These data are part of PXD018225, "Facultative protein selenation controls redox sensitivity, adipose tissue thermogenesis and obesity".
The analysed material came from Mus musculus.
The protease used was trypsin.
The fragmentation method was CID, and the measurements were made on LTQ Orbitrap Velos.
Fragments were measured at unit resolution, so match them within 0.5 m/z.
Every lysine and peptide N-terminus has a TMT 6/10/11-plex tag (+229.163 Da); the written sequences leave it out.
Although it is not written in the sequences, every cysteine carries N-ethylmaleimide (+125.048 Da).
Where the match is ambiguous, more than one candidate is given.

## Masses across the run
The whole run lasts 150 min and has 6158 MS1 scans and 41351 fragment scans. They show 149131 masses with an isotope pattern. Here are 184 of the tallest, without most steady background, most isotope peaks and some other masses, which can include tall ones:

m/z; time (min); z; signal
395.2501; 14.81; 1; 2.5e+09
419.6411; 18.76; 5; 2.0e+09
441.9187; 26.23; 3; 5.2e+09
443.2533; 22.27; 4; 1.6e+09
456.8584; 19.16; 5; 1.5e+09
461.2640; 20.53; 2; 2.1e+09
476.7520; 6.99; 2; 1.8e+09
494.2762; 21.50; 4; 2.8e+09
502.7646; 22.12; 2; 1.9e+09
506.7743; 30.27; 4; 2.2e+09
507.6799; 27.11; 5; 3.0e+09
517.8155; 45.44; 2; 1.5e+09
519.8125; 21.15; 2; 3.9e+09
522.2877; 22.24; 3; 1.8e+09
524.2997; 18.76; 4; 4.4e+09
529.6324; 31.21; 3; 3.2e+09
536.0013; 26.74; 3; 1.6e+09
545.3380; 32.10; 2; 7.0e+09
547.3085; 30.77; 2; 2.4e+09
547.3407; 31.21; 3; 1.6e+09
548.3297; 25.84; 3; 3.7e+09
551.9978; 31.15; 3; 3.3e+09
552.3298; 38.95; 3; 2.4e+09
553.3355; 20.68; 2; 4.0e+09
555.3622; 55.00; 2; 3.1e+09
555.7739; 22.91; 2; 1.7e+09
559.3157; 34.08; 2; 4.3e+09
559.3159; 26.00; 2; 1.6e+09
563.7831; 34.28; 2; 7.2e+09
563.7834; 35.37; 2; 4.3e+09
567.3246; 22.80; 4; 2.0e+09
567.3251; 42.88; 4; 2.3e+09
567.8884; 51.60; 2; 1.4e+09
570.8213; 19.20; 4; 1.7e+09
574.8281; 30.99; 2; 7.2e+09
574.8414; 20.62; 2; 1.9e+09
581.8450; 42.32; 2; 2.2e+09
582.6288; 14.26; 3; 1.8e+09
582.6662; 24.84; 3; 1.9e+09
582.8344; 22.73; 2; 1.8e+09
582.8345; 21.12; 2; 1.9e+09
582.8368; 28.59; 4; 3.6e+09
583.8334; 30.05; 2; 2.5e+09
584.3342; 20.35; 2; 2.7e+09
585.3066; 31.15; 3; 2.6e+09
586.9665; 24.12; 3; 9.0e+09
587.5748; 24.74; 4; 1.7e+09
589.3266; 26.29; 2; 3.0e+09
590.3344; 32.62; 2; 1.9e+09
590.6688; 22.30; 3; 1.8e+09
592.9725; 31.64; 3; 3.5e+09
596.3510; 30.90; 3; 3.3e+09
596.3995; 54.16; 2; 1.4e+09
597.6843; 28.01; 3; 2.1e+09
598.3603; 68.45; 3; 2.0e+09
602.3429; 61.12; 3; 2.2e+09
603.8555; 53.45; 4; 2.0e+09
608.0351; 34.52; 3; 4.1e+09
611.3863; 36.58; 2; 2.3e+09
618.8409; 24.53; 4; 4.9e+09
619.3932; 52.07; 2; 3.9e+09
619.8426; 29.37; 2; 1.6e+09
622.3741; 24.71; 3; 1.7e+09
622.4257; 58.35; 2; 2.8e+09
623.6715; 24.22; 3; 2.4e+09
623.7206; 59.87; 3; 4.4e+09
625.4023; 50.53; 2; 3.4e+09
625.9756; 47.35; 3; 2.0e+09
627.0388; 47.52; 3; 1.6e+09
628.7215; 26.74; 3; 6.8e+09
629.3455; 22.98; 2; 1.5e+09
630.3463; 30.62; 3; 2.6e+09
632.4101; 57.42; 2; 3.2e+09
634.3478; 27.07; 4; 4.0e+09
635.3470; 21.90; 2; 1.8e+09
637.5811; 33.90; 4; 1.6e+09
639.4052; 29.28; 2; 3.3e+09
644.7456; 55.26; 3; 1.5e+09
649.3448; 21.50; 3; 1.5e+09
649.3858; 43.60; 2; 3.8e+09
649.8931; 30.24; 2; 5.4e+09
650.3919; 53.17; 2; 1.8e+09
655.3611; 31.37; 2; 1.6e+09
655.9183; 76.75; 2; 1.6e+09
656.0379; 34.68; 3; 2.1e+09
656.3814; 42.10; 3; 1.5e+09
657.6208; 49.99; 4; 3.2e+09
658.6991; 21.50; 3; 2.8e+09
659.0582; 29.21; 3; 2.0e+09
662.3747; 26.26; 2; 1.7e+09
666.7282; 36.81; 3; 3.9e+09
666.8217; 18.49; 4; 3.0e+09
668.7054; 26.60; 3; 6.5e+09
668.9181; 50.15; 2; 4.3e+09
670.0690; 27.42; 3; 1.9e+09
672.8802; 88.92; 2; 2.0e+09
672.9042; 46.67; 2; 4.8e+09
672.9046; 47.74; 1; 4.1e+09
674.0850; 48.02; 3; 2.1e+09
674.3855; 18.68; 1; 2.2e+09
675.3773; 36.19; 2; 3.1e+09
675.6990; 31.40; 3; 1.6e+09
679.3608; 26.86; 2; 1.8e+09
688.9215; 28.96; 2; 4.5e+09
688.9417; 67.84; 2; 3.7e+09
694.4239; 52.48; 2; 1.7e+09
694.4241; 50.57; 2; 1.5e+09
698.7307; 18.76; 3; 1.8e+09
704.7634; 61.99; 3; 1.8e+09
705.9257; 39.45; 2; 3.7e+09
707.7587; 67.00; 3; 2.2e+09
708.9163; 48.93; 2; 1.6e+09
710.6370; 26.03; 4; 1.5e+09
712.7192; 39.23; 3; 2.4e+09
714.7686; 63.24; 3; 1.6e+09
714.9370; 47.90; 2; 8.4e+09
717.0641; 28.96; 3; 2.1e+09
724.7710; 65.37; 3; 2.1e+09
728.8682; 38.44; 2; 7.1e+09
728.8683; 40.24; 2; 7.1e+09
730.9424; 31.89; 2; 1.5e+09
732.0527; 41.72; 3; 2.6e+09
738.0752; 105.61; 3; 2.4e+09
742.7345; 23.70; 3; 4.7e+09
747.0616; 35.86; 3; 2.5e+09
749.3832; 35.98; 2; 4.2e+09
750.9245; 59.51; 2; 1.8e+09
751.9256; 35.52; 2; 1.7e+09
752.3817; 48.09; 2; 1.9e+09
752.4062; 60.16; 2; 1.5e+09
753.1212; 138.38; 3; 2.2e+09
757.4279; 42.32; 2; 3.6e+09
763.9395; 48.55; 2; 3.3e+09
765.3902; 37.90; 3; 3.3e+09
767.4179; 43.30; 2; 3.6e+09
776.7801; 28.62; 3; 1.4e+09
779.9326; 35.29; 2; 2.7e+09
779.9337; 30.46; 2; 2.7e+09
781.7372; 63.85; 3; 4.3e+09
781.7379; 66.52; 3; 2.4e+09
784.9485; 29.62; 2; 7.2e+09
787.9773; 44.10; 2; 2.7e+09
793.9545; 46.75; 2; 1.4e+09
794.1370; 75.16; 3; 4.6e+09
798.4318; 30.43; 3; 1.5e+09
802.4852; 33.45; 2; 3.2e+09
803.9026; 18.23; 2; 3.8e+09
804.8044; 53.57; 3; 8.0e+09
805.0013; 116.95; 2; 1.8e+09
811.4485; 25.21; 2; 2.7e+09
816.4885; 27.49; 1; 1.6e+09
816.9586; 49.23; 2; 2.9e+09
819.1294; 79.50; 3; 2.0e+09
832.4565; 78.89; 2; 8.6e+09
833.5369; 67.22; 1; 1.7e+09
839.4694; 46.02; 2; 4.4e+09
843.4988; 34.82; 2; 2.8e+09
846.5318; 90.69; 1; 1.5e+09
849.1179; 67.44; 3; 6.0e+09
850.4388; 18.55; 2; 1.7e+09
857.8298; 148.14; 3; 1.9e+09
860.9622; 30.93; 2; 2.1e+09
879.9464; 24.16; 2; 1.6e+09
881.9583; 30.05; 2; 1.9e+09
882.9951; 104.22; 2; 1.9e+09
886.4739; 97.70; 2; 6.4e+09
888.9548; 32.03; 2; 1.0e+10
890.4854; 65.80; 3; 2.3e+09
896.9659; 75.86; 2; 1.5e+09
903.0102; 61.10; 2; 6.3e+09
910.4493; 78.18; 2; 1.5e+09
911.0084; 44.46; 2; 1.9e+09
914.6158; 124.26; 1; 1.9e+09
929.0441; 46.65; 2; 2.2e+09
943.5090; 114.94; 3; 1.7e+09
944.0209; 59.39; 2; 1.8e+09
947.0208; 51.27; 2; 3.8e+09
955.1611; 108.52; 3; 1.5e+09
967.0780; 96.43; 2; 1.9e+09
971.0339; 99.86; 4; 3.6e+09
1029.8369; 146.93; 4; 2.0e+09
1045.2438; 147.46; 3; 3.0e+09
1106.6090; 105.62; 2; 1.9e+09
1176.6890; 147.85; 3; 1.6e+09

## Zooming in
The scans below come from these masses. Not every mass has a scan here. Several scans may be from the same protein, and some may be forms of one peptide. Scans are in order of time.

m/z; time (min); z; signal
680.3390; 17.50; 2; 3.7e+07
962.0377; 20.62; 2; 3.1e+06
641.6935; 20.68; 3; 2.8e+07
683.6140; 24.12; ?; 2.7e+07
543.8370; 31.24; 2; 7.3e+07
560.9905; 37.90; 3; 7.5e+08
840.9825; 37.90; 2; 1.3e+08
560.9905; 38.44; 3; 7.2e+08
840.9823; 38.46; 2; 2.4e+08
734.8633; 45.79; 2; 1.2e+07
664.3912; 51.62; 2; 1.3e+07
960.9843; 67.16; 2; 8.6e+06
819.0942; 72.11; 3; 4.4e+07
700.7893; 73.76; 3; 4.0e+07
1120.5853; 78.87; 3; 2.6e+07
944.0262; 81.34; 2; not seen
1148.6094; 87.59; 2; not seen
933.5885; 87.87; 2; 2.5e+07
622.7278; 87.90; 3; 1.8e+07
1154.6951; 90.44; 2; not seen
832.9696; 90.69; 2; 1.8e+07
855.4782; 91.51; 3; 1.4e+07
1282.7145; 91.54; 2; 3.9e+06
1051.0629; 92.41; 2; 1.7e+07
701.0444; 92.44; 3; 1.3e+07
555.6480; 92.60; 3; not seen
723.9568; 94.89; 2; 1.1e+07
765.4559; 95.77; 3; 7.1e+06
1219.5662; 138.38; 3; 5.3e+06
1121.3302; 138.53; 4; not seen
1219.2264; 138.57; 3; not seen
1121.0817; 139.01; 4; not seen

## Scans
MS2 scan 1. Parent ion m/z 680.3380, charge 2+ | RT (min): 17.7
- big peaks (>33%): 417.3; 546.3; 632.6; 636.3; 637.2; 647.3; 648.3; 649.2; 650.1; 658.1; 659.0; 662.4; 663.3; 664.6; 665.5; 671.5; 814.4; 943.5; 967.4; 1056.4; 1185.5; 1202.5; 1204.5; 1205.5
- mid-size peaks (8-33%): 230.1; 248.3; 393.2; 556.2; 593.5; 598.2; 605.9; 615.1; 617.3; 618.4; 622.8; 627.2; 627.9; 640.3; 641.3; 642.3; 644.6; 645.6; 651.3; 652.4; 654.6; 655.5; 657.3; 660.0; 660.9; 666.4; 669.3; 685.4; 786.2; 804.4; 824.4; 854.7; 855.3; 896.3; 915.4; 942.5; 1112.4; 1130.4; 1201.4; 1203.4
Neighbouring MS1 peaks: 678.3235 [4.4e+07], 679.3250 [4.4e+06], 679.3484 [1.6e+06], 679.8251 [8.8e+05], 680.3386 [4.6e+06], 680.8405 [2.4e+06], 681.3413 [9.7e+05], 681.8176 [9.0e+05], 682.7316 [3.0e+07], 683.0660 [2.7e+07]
Interpretation: YYEEELER
How sure: 99%
Close rivals: none
Labelled peaks:
393.2  b1
417.3  y3
546.3  y4
556.2  b2
657.3  a3
671.5  p-H2O++
685.4  b3
804.4  y6
814.4  b4
943.5  b5
967.4  y7
1056.4  b6
1185.5  b7

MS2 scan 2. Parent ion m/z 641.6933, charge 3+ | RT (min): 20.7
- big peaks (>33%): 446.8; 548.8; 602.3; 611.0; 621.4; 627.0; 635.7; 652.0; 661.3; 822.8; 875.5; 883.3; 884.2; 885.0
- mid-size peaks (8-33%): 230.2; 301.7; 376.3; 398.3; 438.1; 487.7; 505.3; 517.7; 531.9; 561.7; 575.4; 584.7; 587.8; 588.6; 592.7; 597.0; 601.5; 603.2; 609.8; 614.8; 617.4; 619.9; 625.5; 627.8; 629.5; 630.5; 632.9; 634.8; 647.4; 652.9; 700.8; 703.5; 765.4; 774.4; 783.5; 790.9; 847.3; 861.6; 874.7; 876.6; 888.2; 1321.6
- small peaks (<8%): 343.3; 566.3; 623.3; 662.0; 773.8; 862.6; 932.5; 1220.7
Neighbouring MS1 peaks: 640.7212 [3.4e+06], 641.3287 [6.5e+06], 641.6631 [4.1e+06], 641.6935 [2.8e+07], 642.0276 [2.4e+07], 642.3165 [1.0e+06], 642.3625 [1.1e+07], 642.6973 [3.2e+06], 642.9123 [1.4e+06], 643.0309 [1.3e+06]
Interpretation: LYDRDVASATPEK
How sure: 99%
Close rivals: none
Labelled peaks:
301.7  y3++
343.3  b1
376.3  y1
446.8  b5++
505.3  y2
531.9  b7++
566.3  b8-H2O++
575.4  b8++
602.3  y3
603.2  y3 M+1
611.0  b9++
621.4  b3
635.7  p-H2O+++
652.0  y10++
661.3  b10++
703.5  y4
765.4  b12-H2O++
774.4  y5 or b12++
790.9  y12++
861.6  y6
862.6  y6 M+1
932.5  y7
1220.7  b9
1321.6  b10

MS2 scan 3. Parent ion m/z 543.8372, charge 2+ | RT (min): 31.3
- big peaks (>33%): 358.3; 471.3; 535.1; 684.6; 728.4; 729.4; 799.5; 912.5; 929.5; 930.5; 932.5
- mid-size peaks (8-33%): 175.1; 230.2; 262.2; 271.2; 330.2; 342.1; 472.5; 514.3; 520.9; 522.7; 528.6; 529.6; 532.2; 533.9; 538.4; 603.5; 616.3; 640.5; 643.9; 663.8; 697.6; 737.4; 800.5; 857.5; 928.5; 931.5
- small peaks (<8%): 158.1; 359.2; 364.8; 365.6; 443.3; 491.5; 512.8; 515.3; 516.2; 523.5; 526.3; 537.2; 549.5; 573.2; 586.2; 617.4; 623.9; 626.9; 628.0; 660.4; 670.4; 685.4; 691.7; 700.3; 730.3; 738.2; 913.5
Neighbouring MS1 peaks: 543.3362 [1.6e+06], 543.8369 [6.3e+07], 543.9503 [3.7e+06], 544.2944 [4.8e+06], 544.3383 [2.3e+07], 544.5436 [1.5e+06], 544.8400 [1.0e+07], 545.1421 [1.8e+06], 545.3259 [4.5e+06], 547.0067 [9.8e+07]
Interpretation: QIAWALR
How sure: 90%
Close rivals: none
Labelled peaks:
158.1  y1-NH3
175.1  y1
271.2  y2-NH3
330.2  a1
358.3  b1
359.2  y3
443.3  a2
471.3  b2
472.5  b2 M+1
514.3  a3
535.1  p-H2O++
616.3  y5
617.4  y5 M+1
728.4  b4
729.4  y6
730.3  y6 M+1
799.5  b5
800.5  b5 M+1
912.5  b6
913.5  b6 M+1

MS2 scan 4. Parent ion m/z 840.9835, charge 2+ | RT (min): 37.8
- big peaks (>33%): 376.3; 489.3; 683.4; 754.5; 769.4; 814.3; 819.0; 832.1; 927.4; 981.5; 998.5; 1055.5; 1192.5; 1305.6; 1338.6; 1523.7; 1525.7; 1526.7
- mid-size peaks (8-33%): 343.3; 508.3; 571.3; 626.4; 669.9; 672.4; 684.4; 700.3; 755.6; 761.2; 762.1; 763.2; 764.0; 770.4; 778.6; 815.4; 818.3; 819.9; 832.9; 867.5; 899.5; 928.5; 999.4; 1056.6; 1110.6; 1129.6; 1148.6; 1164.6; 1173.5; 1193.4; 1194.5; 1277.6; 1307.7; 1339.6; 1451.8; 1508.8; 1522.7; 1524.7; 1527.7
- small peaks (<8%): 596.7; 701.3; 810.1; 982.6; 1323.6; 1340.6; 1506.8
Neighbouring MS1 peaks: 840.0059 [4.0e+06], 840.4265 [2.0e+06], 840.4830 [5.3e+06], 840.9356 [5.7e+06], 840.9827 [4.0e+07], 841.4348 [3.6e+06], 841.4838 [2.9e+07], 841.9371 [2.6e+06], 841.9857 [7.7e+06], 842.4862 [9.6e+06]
Interpretation: LCENIAGHLK
How sure: 99%
Close rivals: none
Labelled peaks:
343.3  b1
376.3  y1
489.3  y2
571.3  b2
596.7  b8++
626.4  y3
669.9  y9++
672.4  a3
683.4  y4
684.4  y4 M+1
700.3  b3
701.3  b3 M+1
754.5  y5
755.6  y5 M+1
814.3  b4
815.4  b4 M+1
832.1  p-H2O++
867.5  y6
927.4  b5
928.5  b5 M+1
981.5  y7
982.6  y7 M+1
998.5  b6
999.4  b6 M+1
1055.5  b7
1056.6  b7 M+1
1110.6  y8
1192.5  b8
1193.4  b8 M+1
1277.6  a9
1305.6  b9
1338.6  y9
1339.6  y9 M+1

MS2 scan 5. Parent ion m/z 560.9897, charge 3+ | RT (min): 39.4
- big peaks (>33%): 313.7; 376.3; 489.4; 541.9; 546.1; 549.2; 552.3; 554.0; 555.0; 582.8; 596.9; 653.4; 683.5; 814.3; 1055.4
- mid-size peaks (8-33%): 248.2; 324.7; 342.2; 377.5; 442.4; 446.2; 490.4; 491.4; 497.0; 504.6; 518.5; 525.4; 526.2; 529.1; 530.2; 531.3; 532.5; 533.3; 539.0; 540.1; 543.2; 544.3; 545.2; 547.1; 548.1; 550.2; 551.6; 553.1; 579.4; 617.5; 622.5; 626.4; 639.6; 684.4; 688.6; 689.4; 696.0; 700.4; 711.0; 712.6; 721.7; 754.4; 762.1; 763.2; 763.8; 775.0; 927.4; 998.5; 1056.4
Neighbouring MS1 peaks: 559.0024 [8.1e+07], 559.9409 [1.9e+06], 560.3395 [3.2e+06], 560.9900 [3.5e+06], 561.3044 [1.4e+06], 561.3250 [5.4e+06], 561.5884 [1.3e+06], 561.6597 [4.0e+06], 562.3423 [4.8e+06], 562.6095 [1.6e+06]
Same neutral mass as scan 4, at another charge, but 2 min later. Shared peaks include scan 4's b6, b7, b8++, y1, y2, y3, y4 and y5.
Interpretation: LCENIAGHLK
How sure: 99%
Close rivals: none
Labelled peaks:
313.7  y3++
342.2  y4++
376.3  y1
489.4  y2
490.4  y2 M+1
543.2  a2
555.0  p-H2O+++
596.9  b8++
626.4  y3
653.4  b9++
683.5  y4
684.4  y4 M+1
700.4  b3
754.4  y5
814.3  b4
927.4  b5
998.5  b6
1055.4  b7
1056.4  b7 M+1

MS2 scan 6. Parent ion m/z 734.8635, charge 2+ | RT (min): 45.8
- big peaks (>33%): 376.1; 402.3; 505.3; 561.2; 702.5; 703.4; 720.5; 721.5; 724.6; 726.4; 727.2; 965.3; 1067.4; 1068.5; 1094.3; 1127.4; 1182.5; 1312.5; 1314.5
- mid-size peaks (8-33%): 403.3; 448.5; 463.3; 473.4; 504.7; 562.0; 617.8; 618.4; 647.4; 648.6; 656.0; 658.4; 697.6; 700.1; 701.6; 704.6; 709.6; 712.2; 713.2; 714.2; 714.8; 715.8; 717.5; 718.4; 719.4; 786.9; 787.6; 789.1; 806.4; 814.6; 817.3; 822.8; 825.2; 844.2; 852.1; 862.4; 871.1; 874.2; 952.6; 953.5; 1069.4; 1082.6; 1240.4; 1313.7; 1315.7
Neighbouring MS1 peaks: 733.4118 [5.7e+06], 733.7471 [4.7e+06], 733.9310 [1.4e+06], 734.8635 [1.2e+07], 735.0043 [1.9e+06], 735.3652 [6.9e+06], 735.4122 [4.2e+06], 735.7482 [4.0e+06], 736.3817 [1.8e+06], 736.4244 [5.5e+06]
Interpretation: ICSMYDNLR
How sure: 90%
Close rivals: none
Labelled peaks:
402.3  y3
403.3  y3 M+1
658.4  b3
1067.4  b6

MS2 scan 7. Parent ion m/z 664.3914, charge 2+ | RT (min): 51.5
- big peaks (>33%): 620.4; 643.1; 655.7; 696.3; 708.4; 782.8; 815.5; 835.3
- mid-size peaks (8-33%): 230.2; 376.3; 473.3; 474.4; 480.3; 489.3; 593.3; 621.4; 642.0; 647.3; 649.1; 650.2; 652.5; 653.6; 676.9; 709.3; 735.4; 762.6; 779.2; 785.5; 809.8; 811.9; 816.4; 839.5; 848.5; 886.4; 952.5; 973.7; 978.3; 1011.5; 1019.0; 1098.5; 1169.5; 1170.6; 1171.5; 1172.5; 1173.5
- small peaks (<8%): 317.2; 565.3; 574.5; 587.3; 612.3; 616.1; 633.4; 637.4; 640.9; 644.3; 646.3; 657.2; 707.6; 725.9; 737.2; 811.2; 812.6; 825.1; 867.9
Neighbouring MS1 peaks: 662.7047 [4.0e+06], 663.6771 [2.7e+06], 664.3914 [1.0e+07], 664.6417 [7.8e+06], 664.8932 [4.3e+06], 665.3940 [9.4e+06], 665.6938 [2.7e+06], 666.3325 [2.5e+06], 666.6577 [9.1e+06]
Interpretation: SYLDMLK
How sure: 99%
Close rivals: none
Labelled peaks:
317.2  b1
376.3  y1
480.3  b2
489.3  y2
565.3  a3
593.3  b3
620.4  y3
621.4  y3 M+1
655.7  p-H2O++
708.4  b4
709.3  b4 M+1
735.4  y4
839.5  b5
848.5  y5
952.5  b6
1011.5  y6

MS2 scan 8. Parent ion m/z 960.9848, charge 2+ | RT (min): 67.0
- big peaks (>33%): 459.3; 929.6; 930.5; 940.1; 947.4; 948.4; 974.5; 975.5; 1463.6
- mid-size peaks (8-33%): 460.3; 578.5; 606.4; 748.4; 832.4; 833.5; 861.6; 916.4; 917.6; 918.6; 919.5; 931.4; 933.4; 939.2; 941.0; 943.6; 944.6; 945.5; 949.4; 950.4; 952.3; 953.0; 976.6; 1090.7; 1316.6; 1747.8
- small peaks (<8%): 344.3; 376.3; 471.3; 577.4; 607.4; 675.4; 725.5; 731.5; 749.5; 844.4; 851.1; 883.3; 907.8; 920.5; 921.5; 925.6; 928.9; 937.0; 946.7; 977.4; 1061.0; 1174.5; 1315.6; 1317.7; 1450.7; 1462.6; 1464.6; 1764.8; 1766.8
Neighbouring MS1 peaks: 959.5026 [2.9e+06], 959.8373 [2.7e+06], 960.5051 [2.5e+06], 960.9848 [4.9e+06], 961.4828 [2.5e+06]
Interpretation: NDFPEDPEFEVVVR
How sure: 90%
Close rivals: none
Labelled peaks:
344.3  b1
459.3  b2
460.3  b2 M+1
606.4  b3
607.4  b3 M+1
675.4  a4
731.5  y6-NH3
748.4  y6
749.5  y6 M+1
832.4  b5
919.5  a6
929.6  b6-H2O
930.5  b6-H2O M+1
947.4  b6
952.3  p-H2O++
953.0  p-NH3++
974.5  y8
1315.6  y11
1462.6  y12

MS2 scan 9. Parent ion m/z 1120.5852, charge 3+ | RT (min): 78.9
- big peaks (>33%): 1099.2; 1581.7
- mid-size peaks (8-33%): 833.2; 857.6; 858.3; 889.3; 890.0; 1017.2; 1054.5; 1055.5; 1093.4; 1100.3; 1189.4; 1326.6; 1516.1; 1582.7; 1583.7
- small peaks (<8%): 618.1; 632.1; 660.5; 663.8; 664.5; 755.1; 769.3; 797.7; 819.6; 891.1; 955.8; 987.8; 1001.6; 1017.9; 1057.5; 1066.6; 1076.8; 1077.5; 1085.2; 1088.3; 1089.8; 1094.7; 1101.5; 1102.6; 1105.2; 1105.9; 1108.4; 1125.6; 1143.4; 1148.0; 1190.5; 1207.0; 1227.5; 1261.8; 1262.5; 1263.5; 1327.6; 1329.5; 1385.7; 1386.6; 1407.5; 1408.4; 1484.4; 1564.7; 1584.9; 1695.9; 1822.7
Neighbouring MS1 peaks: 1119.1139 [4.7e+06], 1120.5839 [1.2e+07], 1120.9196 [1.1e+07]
Interpretation: M[+15.9949]AVAAQEGDAHPLGALPVGTLINNVESEPGR as its M+1 isotope
How sure: 90%
Close rivals: none
Labelled peaks:
663.8  b11++
833.2  b15++
889.3  b16++
1017.2  y20++
1066.6  b20++
1189.4  b10
1190.5  b10 M+1
1207.0  y24++
1227.5  y11
1326.6  b11
1327.6  b11 M+1
1385.7  y13
1386.6  y13 M+1
1516.1  b28++
1581.7  y15
1582.7  y15 M+1
1822.7  y18

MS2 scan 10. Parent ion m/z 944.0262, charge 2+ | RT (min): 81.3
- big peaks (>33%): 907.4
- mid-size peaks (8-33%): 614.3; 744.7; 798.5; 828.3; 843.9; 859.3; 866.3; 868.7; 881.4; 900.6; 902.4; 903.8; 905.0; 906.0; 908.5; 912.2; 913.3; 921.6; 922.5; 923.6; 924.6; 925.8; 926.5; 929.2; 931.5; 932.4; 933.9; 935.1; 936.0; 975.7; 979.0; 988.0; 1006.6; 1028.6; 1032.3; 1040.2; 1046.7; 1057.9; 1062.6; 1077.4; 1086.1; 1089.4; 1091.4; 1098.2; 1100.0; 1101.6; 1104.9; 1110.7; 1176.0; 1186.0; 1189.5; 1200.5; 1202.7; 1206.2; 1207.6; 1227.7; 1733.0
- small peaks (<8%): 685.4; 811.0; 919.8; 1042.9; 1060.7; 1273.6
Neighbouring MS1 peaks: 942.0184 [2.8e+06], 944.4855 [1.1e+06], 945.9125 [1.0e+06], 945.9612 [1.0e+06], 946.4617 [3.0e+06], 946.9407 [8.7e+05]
Interpretation: AALEALGSCLNNK
How sure: 90%
Close rivals: none
Labelled peaks:
614.3  b4
685.4  b5
798.5  b6
924.6  b8-H2O
1089.4  y7
1202.7  y8
1273.6  y9

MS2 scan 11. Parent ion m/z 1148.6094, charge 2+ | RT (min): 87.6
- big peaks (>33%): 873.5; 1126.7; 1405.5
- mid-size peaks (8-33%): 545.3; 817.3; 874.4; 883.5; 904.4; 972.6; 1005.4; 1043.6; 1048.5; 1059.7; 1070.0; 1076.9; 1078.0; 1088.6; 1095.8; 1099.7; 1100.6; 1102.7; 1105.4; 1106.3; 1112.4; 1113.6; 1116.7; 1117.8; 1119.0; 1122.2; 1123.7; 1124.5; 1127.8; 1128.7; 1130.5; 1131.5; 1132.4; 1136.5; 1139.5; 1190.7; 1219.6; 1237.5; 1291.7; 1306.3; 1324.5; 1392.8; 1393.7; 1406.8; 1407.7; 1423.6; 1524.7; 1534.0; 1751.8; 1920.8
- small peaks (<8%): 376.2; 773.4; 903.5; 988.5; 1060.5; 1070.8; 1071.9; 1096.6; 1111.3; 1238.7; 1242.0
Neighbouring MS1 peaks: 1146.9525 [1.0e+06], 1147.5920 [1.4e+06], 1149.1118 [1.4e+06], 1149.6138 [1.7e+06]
Interpretation: TVDCMTTMSVPSTLVK
How sure: 99%
Close rivals: none
Labelled peaks:
376.2  y1
545.3  b3
773.4  b4
873.5  y6
874.4  y6 M+1
904.4  b5
972.6  y7
988.5  b6-NH3
1005.4  b6
1059.7  y8
1060.5  y8 M+1
1139.5  p-H2O++
1190.7  y9
1219.6  b8-H2O
1237.5  b8
1291.7  y10
1324.5  b9
1392.8  y11
1393.7  y11 M+1
1405.5  b10-H2O
1423.6  b10
1751.8  y13
1920.8  b15

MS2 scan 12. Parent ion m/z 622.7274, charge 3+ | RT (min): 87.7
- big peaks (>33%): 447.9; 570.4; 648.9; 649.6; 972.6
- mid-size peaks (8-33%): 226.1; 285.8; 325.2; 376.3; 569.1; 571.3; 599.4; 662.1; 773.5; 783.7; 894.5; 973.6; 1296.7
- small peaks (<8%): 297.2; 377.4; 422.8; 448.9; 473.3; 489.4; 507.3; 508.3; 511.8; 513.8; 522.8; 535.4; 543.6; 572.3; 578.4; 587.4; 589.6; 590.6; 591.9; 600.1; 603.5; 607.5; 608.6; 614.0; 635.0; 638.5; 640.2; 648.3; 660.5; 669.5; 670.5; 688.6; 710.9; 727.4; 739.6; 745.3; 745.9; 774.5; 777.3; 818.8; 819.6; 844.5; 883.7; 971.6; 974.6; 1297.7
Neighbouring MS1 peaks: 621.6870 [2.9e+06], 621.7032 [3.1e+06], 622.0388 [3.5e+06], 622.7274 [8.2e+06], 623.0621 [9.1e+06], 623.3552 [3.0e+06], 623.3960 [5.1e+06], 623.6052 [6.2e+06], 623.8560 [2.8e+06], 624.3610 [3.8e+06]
Interpretation: LLFGIAQPQVPPK
How sure: 99%
Close rivals: none
Labelled peaks:
285.8  y3++
376.3  y1
377.4  y1 M+1
422.8  b6++
447.9  y6++
473.3  y2
511.8  y7++
570.4  y3
571.3  y3 M+1
599.4  b9++
603.5  b3
648.9  b10++
660.5  b4
669.5  y4
670.5  y4 M+1
745.9  b12++
773.5  b5
774.5  b5 M+1
844.5  b6
894.5  y6
972.6  b7
973.6  b7 M+1
1296.7  b10
1297.7  b10 M+1

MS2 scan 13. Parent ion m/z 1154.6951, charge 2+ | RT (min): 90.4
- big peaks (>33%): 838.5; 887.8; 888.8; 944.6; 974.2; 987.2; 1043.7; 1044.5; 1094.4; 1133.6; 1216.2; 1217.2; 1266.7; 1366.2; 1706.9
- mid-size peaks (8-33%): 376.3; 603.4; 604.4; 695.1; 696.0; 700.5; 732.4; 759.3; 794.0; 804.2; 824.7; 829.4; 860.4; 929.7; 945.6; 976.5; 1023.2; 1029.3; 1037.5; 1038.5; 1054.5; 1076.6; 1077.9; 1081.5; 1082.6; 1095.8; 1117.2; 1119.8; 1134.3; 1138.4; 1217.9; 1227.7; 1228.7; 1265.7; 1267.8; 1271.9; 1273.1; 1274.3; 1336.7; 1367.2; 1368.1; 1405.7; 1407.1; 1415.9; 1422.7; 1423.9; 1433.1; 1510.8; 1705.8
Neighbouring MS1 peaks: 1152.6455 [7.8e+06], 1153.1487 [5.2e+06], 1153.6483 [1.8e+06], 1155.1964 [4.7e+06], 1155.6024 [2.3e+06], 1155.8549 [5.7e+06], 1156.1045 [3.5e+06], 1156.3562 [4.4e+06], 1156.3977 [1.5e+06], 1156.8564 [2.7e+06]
Interpretation: LKVEDALSYLDQVK
How sure: 90%
Close rivals: none
Labelled peaks:
376.3  y1
603.4  y3
604.4  y3 M+1
700.5  b2
976.5  y6-H2O
1043.7  b5
1044.5  b5 M+1
1081.5  y7
1227.7  b7
1228.7  b7 M+1
1265.7  y9
1705.8  b11

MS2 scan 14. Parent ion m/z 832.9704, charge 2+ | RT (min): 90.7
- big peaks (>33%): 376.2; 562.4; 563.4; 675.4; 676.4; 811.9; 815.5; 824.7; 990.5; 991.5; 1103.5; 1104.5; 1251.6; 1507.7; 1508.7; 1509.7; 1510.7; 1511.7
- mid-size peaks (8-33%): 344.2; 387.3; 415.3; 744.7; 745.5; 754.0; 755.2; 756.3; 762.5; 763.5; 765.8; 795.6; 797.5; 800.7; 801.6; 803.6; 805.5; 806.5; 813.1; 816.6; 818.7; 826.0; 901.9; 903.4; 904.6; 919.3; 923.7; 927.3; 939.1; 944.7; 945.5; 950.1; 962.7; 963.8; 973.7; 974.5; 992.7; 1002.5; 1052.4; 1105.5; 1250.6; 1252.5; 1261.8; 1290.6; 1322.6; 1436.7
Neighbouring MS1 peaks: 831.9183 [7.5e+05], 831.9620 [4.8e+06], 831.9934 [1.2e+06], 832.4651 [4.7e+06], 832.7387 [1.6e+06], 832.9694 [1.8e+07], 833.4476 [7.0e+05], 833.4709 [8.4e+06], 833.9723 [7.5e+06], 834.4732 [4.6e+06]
Interpretation: NAFISCIWK
How sure: 99%
Close rivals: none
Labelled peaks:
344.2  b1
376.2  y1
387.3  a2
415.3  b2
562.4  y2 or b3
675.4  y3 or b4
762.5  b5
763.5  b5 M+1
903.4  y4
990.5  y5
1103.5  y6 or b7
1250.6  y7

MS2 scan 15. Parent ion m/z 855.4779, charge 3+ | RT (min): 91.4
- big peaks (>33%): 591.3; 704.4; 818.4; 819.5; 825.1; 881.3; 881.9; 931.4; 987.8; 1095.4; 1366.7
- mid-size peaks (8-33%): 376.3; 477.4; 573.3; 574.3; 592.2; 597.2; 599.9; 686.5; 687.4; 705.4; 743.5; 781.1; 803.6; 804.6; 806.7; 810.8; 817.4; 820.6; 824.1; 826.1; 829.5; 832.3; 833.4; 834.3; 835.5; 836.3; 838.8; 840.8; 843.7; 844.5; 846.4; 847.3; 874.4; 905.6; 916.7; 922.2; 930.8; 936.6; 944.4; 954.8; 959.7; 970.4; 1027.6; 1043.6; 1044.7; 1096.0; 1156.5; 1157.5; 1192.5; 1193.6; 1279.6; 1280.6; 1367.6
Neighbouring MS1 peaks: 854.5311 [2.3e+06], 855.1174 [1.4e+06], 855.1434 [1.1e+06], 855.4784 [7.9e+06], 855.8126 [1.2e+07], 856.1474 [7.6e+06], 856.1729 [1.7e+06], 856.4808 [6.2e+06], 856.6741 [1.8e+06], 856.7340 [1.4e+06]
Interpretation: NFVDLPNYSSPNALVLNTK
How sure: 99%
Close rivals: none
Labelled peaks:
376.3  y1
477.4  y2
573.3  b3-NH3 or y3-H2O
591.3  y3
592.2  y3 M+1
599.9  y9++
687.4  y11++ or b4-H2O
704.4  y4
803.6  y5
818.4  b5
819.5  b5 M+1
825.1  b13++
881.3  b14++
916.7  y6
931.4  b15++
1095.4  b18++
1192.5  b8
1279.6  b9
1366.7  b10
1367.6  b10 M+1

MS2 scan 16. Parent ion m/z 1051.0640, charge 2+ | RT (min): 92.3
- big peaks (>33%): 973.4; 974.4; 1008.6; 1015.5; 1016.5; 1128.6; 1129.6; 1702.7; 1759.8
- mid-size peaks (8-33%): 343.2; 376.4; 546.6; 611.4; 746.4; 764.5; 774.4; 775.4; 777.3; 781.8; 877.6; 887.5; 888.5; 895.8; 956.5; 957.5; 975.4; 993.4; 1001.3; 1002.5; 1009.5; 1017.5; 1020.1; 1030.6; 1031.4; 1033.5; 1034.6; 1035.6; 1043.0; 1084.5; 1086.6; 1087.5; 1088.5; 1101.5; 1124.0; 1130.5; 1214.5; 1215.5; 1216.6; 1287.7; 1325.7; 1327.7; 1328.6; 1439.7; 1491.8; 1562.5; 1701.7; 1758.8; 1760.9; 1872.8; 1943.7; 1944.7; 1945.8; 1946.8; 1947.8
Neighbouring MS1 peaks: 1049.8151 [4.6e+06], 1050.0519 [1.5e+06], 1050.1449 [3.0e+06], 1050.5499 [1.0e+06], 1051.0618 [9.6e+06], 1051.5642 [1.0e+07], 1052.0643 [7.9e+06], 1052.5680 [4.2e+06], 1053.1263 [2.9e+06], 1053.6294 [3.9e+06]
Interpretation: LGPNYLQIPVNCPYR
How sure: 99%
Close rivals: none
Labelled peaks:
343.2  b1
611.4  b4
746.4  a5
774.4  b5
777.3  y5
887.5  b6
888.5  b6 M+1
956.5  y7-NH3
973.4  y7
1015.5  b7
1086.6  y8
1128.6  b8
1129.6  b8 M+1
1214.5  y9
1327.7  y10
1701.7  y13
1758.8  y14

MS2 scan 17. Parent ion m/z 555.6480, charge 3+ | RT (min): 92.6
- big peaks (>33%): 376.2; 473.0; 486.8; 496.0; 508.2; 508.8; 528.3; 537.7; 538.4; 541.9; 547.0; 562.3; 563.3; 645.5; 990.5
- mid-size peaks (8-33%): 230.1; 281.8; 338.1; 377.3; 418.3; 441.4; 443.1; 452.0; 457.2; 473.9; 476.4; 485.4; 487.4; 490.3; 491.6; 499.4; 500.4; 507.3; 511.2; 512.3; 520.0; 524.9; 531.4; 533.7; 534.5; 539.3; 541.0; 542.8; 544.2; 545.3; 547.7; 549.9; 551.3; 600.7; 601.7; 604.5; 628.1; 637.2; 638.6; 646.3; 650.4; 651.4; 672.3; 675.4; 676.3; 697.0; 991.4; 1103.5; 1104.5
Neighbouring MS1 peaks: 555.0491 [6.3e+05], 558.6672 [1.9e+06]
Interpretation: NAFISCIWK
How sure: 99%
Close rivals: none
Labelled peaks:
281.8  y2++ or b3++
338.1  b4++ or y3++
376.2  y1
486.8  b6-H2O++ or y5-H2O++
496.0  y5++ or b6++
549.9  p-H2O+++
562.3  y2 or b3
645.5  b8++
675.4  y3 or b4
990.5  y5 or b6
1103.5  b7 or y6

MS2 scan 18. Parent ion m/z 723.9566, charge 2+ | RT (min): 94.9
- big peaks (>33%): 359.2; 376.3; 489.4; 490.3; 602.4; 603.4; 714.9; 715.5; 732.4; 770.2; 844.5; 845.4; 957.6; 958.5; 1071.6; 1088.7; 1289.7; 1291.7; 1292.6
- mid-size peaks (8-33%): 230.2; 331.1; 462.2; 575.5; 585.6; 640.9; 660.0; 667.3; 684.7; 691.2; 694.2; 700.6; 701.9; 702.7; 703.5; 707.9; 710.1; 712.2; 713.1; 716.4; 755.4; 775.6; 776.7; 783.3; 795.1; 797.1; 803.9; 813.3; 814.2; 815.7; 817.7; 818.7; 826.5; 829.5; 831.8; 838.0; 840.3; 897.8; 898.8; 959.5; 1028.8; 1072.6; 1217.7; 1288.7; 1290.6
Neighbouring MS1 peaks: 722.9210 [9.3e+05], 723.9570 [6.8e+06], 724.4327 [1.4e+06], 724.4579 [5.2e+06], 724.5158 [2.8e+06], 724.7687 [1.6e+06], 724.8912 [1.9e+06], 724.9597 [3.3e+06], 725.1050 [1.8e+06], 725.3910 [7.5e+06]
Interpretation: EMLELLIK
How sure: 99%
Close rivals: none
Labelled peaks:
331.1  a1
359.2  b1
376.3  y1
462.2  a2
489.4  y2
602.4  y3
714.9  p-H2O++
715.5  y4
716.4  y4 M+1
732.4  b4
826.5  y5-H2O
844.5  y5
845.4  b5
957.6  y6
958.5  b6
959.5  b6 M+1
1071.6  b7
1072.6  b7 M+1
1088.7  y7

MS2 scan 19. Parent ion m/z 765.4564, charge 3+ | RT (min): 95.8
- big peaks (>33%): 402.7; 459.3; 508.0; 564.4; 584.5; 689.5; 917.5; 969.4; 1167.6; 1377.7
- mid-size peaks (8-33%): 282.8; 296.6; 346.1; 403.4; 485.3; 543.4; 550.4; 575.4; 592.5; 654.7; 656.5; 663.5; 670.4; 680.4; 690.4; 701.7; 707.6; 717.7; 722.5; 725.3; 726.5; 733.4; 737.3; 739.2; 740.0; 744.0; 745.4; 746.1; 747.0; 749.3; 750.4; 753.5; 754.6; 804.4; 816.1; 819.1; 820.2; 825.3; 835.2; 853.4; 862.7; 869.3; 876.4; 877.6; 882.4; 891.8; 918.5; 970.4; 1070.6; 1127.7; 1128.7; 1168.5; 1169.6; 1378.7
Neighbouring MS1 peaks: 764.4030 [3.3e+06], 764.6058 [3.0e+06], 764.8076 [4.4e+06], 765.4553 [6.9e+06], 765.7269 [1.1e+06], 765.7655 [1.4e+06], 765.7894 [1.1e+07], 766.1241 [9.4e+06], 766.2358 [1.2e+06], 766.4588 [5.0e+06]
Interpretation: QPHVLLPLPTPTDLPGLTR
How sure: 99%
Close rivals: none
Labelled peaks:
296.6  b3++
346.1  b4++
402.7  b5++
459.3  b6++
485.3  y9++
508.0  b7++
543.4  y5
564.4  b8++ or a3
584.5  y11++
656.5  y6
663.5  b10++
689.5  y13++
804.4  b5
820.2  b13++
876.4  b14++
917.5  b6
918.5  b6 M+1
969.4  y9 or y18++
1070.6  y10
1127.7  b8
1128.7  b8 M+1
1167.6  y11
1168.5  y11 M+1
1377.7  y13
1378.7  y13 M+1

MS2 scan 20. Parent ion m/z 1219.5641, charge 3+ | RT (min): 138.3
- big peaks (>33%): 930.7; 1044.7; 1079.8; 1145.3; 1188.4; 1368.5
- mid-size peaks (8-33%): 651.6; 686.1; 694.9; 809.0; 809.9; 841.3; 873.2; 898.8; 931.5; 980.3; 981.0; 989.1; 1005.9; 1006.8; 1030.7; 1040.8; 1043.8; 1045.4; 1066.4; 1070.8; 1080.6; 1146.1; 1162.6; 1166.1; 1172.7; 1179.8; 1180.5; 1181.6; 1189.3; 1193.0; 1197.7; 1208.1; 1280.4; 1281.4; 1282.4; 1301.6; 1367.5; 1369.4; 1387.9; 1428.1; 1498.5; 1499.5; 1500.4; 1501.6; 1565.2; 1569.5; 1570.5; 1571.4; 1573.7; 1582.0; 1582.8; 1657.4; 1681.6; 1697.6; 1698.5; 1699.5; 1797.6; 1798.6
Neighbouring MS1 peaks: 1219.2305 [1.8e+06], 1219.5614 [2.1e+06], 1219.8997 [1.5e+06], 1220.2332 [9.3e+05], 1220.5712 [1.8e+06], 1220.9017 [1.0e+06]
Interpretation: DVKEELESINEDVQAMSSCCQDMTSR as its M+1 isotope
How sure: 50%
Close rivals: DVKEELESIN[+0.9840]EDVQAMSSCCQDMTSR 45%
Deamidation and a 13C precursor both add about 1 Da.
Labelled peaks (best match):
651.6  b7++
694.9  b8++
873.2  b11++
898.8  y14++
930.7  b12++ or b4
980.3  b13++
1079.8  b15++
1145.3  b16++
1172.7  b6
1188.4  b17++
1280.4  y9
1301.6  b7
1367.5  y10
1428.1  y23++
1498.5  y11
1499.5  y11 M+1
1501.6  b9
1569.5  y12
1570.5  y12 M+1
1582.0  b22++
1697.6  y13

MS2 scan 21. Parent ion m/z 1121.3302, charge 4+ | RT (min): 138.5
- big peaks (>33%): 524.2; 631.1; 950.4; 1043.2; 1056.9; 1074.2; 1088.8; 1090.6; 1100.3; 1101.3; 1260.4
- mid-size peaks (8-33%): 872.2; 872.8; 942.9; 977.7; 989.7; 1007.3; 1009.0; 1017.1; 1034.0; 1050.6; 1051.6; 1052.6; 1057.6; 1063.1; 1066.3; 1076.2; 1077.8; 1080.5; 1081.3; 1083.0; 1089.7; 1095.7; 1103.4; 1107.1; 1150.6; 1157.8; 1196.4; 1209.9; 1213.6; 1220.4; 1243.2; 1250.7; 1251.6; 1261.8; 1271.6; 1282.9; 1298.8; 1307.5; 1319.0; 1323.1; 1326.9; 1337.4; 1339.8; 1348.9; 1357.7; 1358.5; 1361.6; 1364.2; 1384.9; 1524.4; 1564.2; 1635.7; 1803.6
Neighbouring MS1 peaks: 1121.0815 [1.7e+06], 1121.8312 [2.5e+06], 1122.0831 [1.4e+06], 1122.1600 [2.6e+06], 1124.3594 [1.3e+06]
Interpretation: RALEAFDLDPAQWGVNVQPYSGSPANLAAYTALLQPHDR as its M+1 isotope
How sure: 30%
Close rivals: RALEAFDLDPAQ[+0.9840]WGVNVQPYSGSPANLAAYTALLQPHDR 20%; RALEAFDLDPAQWGVN[+0.9840]VQPYSGSPANLAAYTALLQPHDR 15%
Labelled peaks (best match):
524.2  y4
631.1  b9++
872.2  b13++
950.4  b15++
1007.3  b16++
1050.6  y9
1056.9  b17++
1213.6  y10
1250.7  b20++
1261.8  y35+++
1323.1  b22++
1339.8  b10-H2O
1357.7  b10
1564.2  b27++

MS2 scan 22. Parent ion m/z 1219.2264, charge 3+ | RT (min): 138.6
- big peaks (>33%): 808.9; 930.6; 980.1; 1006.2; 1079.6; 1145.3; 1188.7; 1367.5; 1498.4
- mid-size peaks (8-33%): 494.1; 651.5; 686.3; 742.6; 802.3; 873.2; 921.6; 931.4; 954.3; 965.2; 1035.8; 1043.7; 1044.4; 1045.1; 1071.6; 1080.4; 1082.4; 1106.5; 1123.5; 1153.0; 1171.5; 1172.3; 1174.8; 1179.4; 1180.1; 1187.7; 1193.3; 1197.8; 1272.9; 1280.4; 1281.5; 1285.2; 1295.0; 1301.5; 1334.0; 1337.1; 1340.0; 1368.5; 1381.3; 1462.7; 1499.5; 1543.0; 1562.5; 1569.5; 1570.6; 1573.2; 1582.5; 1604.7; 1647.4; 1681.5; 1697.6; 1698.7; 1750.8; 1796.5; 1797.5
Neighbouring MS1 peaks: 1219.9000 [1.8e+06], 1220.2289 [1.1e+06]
Interpretation: DVKEELESINEDVQAMSSCCQDMTSR
How sure: 99%
Close rivals: none
Labelled peaks:
494.1  y4
651.5  b7++
808.9  b10++
873.2  b11++
930.6  b4 or b12++
965.2  y7
980.1  b13++
1044.4  b14++
1079.6  b15++
1145.3  b16++
1188.7  b17++
1193.3  y8
1280.4  y9
1281.5  y9 M+1
1301.5  b7
1337.1  b19-H2O++
1367.5  y10
1368.5  y10 M+1
1498.4  y11
1499.5  y11 M+1
1569.5  y12
1647.4  b23++ or y25-H2O++
1697.6  y13 or b24++
1796.5  y14
1797.5  y14 M+1

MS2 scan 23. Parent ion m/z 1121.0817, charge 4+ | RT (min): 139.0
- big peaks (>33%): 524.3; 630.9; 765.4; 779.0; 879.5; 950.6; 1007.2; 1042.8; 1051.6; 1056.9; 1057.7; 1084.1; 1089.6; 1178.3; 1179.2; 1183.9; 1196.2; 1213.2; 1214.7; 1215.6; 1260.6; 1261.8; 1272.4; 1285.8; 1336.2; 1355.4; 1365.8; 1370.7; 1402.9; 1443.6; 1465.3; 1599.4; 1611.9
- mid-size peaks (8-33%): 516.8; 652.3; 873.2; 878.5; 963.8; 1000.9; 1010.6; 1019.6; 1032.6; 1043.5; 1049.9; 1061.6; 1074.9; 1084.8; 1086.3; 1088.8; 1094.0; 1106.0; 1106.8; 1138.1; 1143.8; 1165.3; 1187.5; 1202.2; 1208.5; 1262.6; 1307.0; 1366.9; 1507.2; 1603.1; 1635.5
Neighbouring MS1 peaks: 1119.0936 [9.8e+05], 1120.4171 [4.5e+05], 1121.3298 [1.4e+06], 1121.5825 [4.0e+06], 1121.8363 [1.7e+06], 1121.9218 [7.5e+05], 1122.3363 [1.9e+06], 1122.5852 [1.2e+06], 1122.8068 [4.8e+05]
Interpretation: RALEAFDLDPAQWGVNVQPYSGSPANLAAYTALLQPHDR
How sure: 90%
Close rivals: none
Labelled peaks:
516.8  b7++
524.3  y4
630.9  b9++
652.3  y5
765.4  y6
779.0  b12++
878.5  y7
1007.2  b16++
1032.6  b7
1056.9  b17++
1074.9  y30+++
1260.6  b9
1261.8  b9 M+1
1507.2  b26++
1599.4  b28++

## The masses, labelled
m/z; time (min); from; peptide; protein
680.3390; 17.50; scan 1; YYEEELER; Ophn1
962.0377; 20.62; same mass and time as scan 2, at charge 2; LYDRDVASATPEK; Poldip2
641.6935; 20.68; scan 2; LYDRDVASATPEK; Poldip2
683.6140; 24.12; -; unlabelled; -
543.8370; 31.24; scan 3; QIAWALR; Exoc1
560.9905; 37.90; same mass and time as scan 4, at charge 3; LCENIAGHLK; Cat
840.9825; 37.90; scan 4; LCENIAGHLK; Cat
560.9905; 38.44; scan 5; LCENIAGHLK; Cat
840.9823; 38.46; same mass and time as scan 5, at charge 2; LCENIAGHLK; Cat
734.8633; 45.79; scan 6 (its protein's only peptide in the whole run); ICSMYDNLR; Patl1 (rests on one peptide)
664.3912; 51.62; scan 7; SYLDMLK; Piezo1
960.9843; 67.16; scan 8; NDFPEDPEFEVVVR; Pi4k2a
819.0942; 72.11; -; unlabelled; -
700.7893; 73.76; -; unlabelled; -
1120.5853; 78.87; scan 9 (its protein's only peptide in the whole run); M[+15.9949]AVAAQEGDAHPLGALPVGTLINNVESEPGR as its M+1 isotope; Mrpl2 (rests on one peptide)
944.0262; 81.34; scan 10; AALEALGSCLNNK; Shmt2
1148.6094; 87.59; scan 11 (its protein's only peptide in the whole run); TVDCMTTMSVPSTLVK; Wdfy3 (rests on one peptide)
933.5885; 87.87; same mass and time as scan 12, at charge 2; LLFGIAQPQVPPK; Pigs
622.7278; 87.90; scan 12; LLFGIAQPQVPPK; Pigs
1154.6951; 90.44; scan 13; LKVEDALSYLDQVK; Sin3a
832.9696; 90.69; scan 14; NAFISCIWK; Exoc1
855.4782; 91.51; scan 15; NFVDLPNYSSPNALVLNTK; Piezo1
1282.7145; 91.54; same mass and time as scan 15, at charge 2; NFVDLPNYSSPNALVLNTK; Piezo1
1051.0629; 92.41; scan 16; LGPNYLQIPVNCPYR; Cat
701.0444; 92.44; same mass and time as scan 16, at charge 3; LGPNYLQIPVNCPYR; Cat
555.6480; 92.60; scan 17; NAFISCIWK; Exoc1
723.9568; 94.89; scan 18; EMLELLIK; Ophn1
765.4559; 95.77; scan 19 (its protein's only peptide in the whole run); QPHVLLPLPTPTDLPGLTR; Med26 (rests on one peptide)
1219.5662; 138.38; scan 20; DVKEELESINEDVQAMSSCCQDMTSR as its M+1 isotope (uncertain); Cog6
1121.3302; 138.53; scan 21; RALEAFDLDPAQWGVNVQPYSGSPANLAAYTALLQPHDR as its M+1 isotope (only a guess); Shmt2, if the peptide is right
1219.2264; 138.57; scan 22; DVKEELESINEDVQAMSSCCQDMTSR; Cog6
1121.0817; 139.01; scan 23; RALEAFDLDPAQWGVNVQPYSGSPANLAAYTALLQPHDR; Shmt2

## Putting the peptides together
- Scans 1 and 18: 2 peptides of Oligophrenin-1 (Ophn1, Q99J31). These scans cover residues 24-31 and 498-505 of its 802 residues.
- Scans 3, 14 and 17: 2 peptides of Exocyst complex component 1 (Exoc1, Q8R3S6). These scans cover residues 67-73 and 109-117 of its 894 residues.
- Scans 4, 5 and 16: 2 peptides of Catalase (Cat, P24270). These scans cover residues 366-380 and 459-468 of its 527 residues.
- Scans 7 and 15: 2 peptides of Piezo-type mechanosensitive ion channel component 1 (Piezo1, E2JF22). These scans cover residues 296-314 and 1148-1154 of its 2547 residues.
- Scans 10 and 23: 2 peptides of Serine hydroxymethyltransferase, mitochondrial (Shmt2, Q9CZN7). These scans cover residues 83-95 and 122-160 of its 504 residues. Scan 21 may belong here too.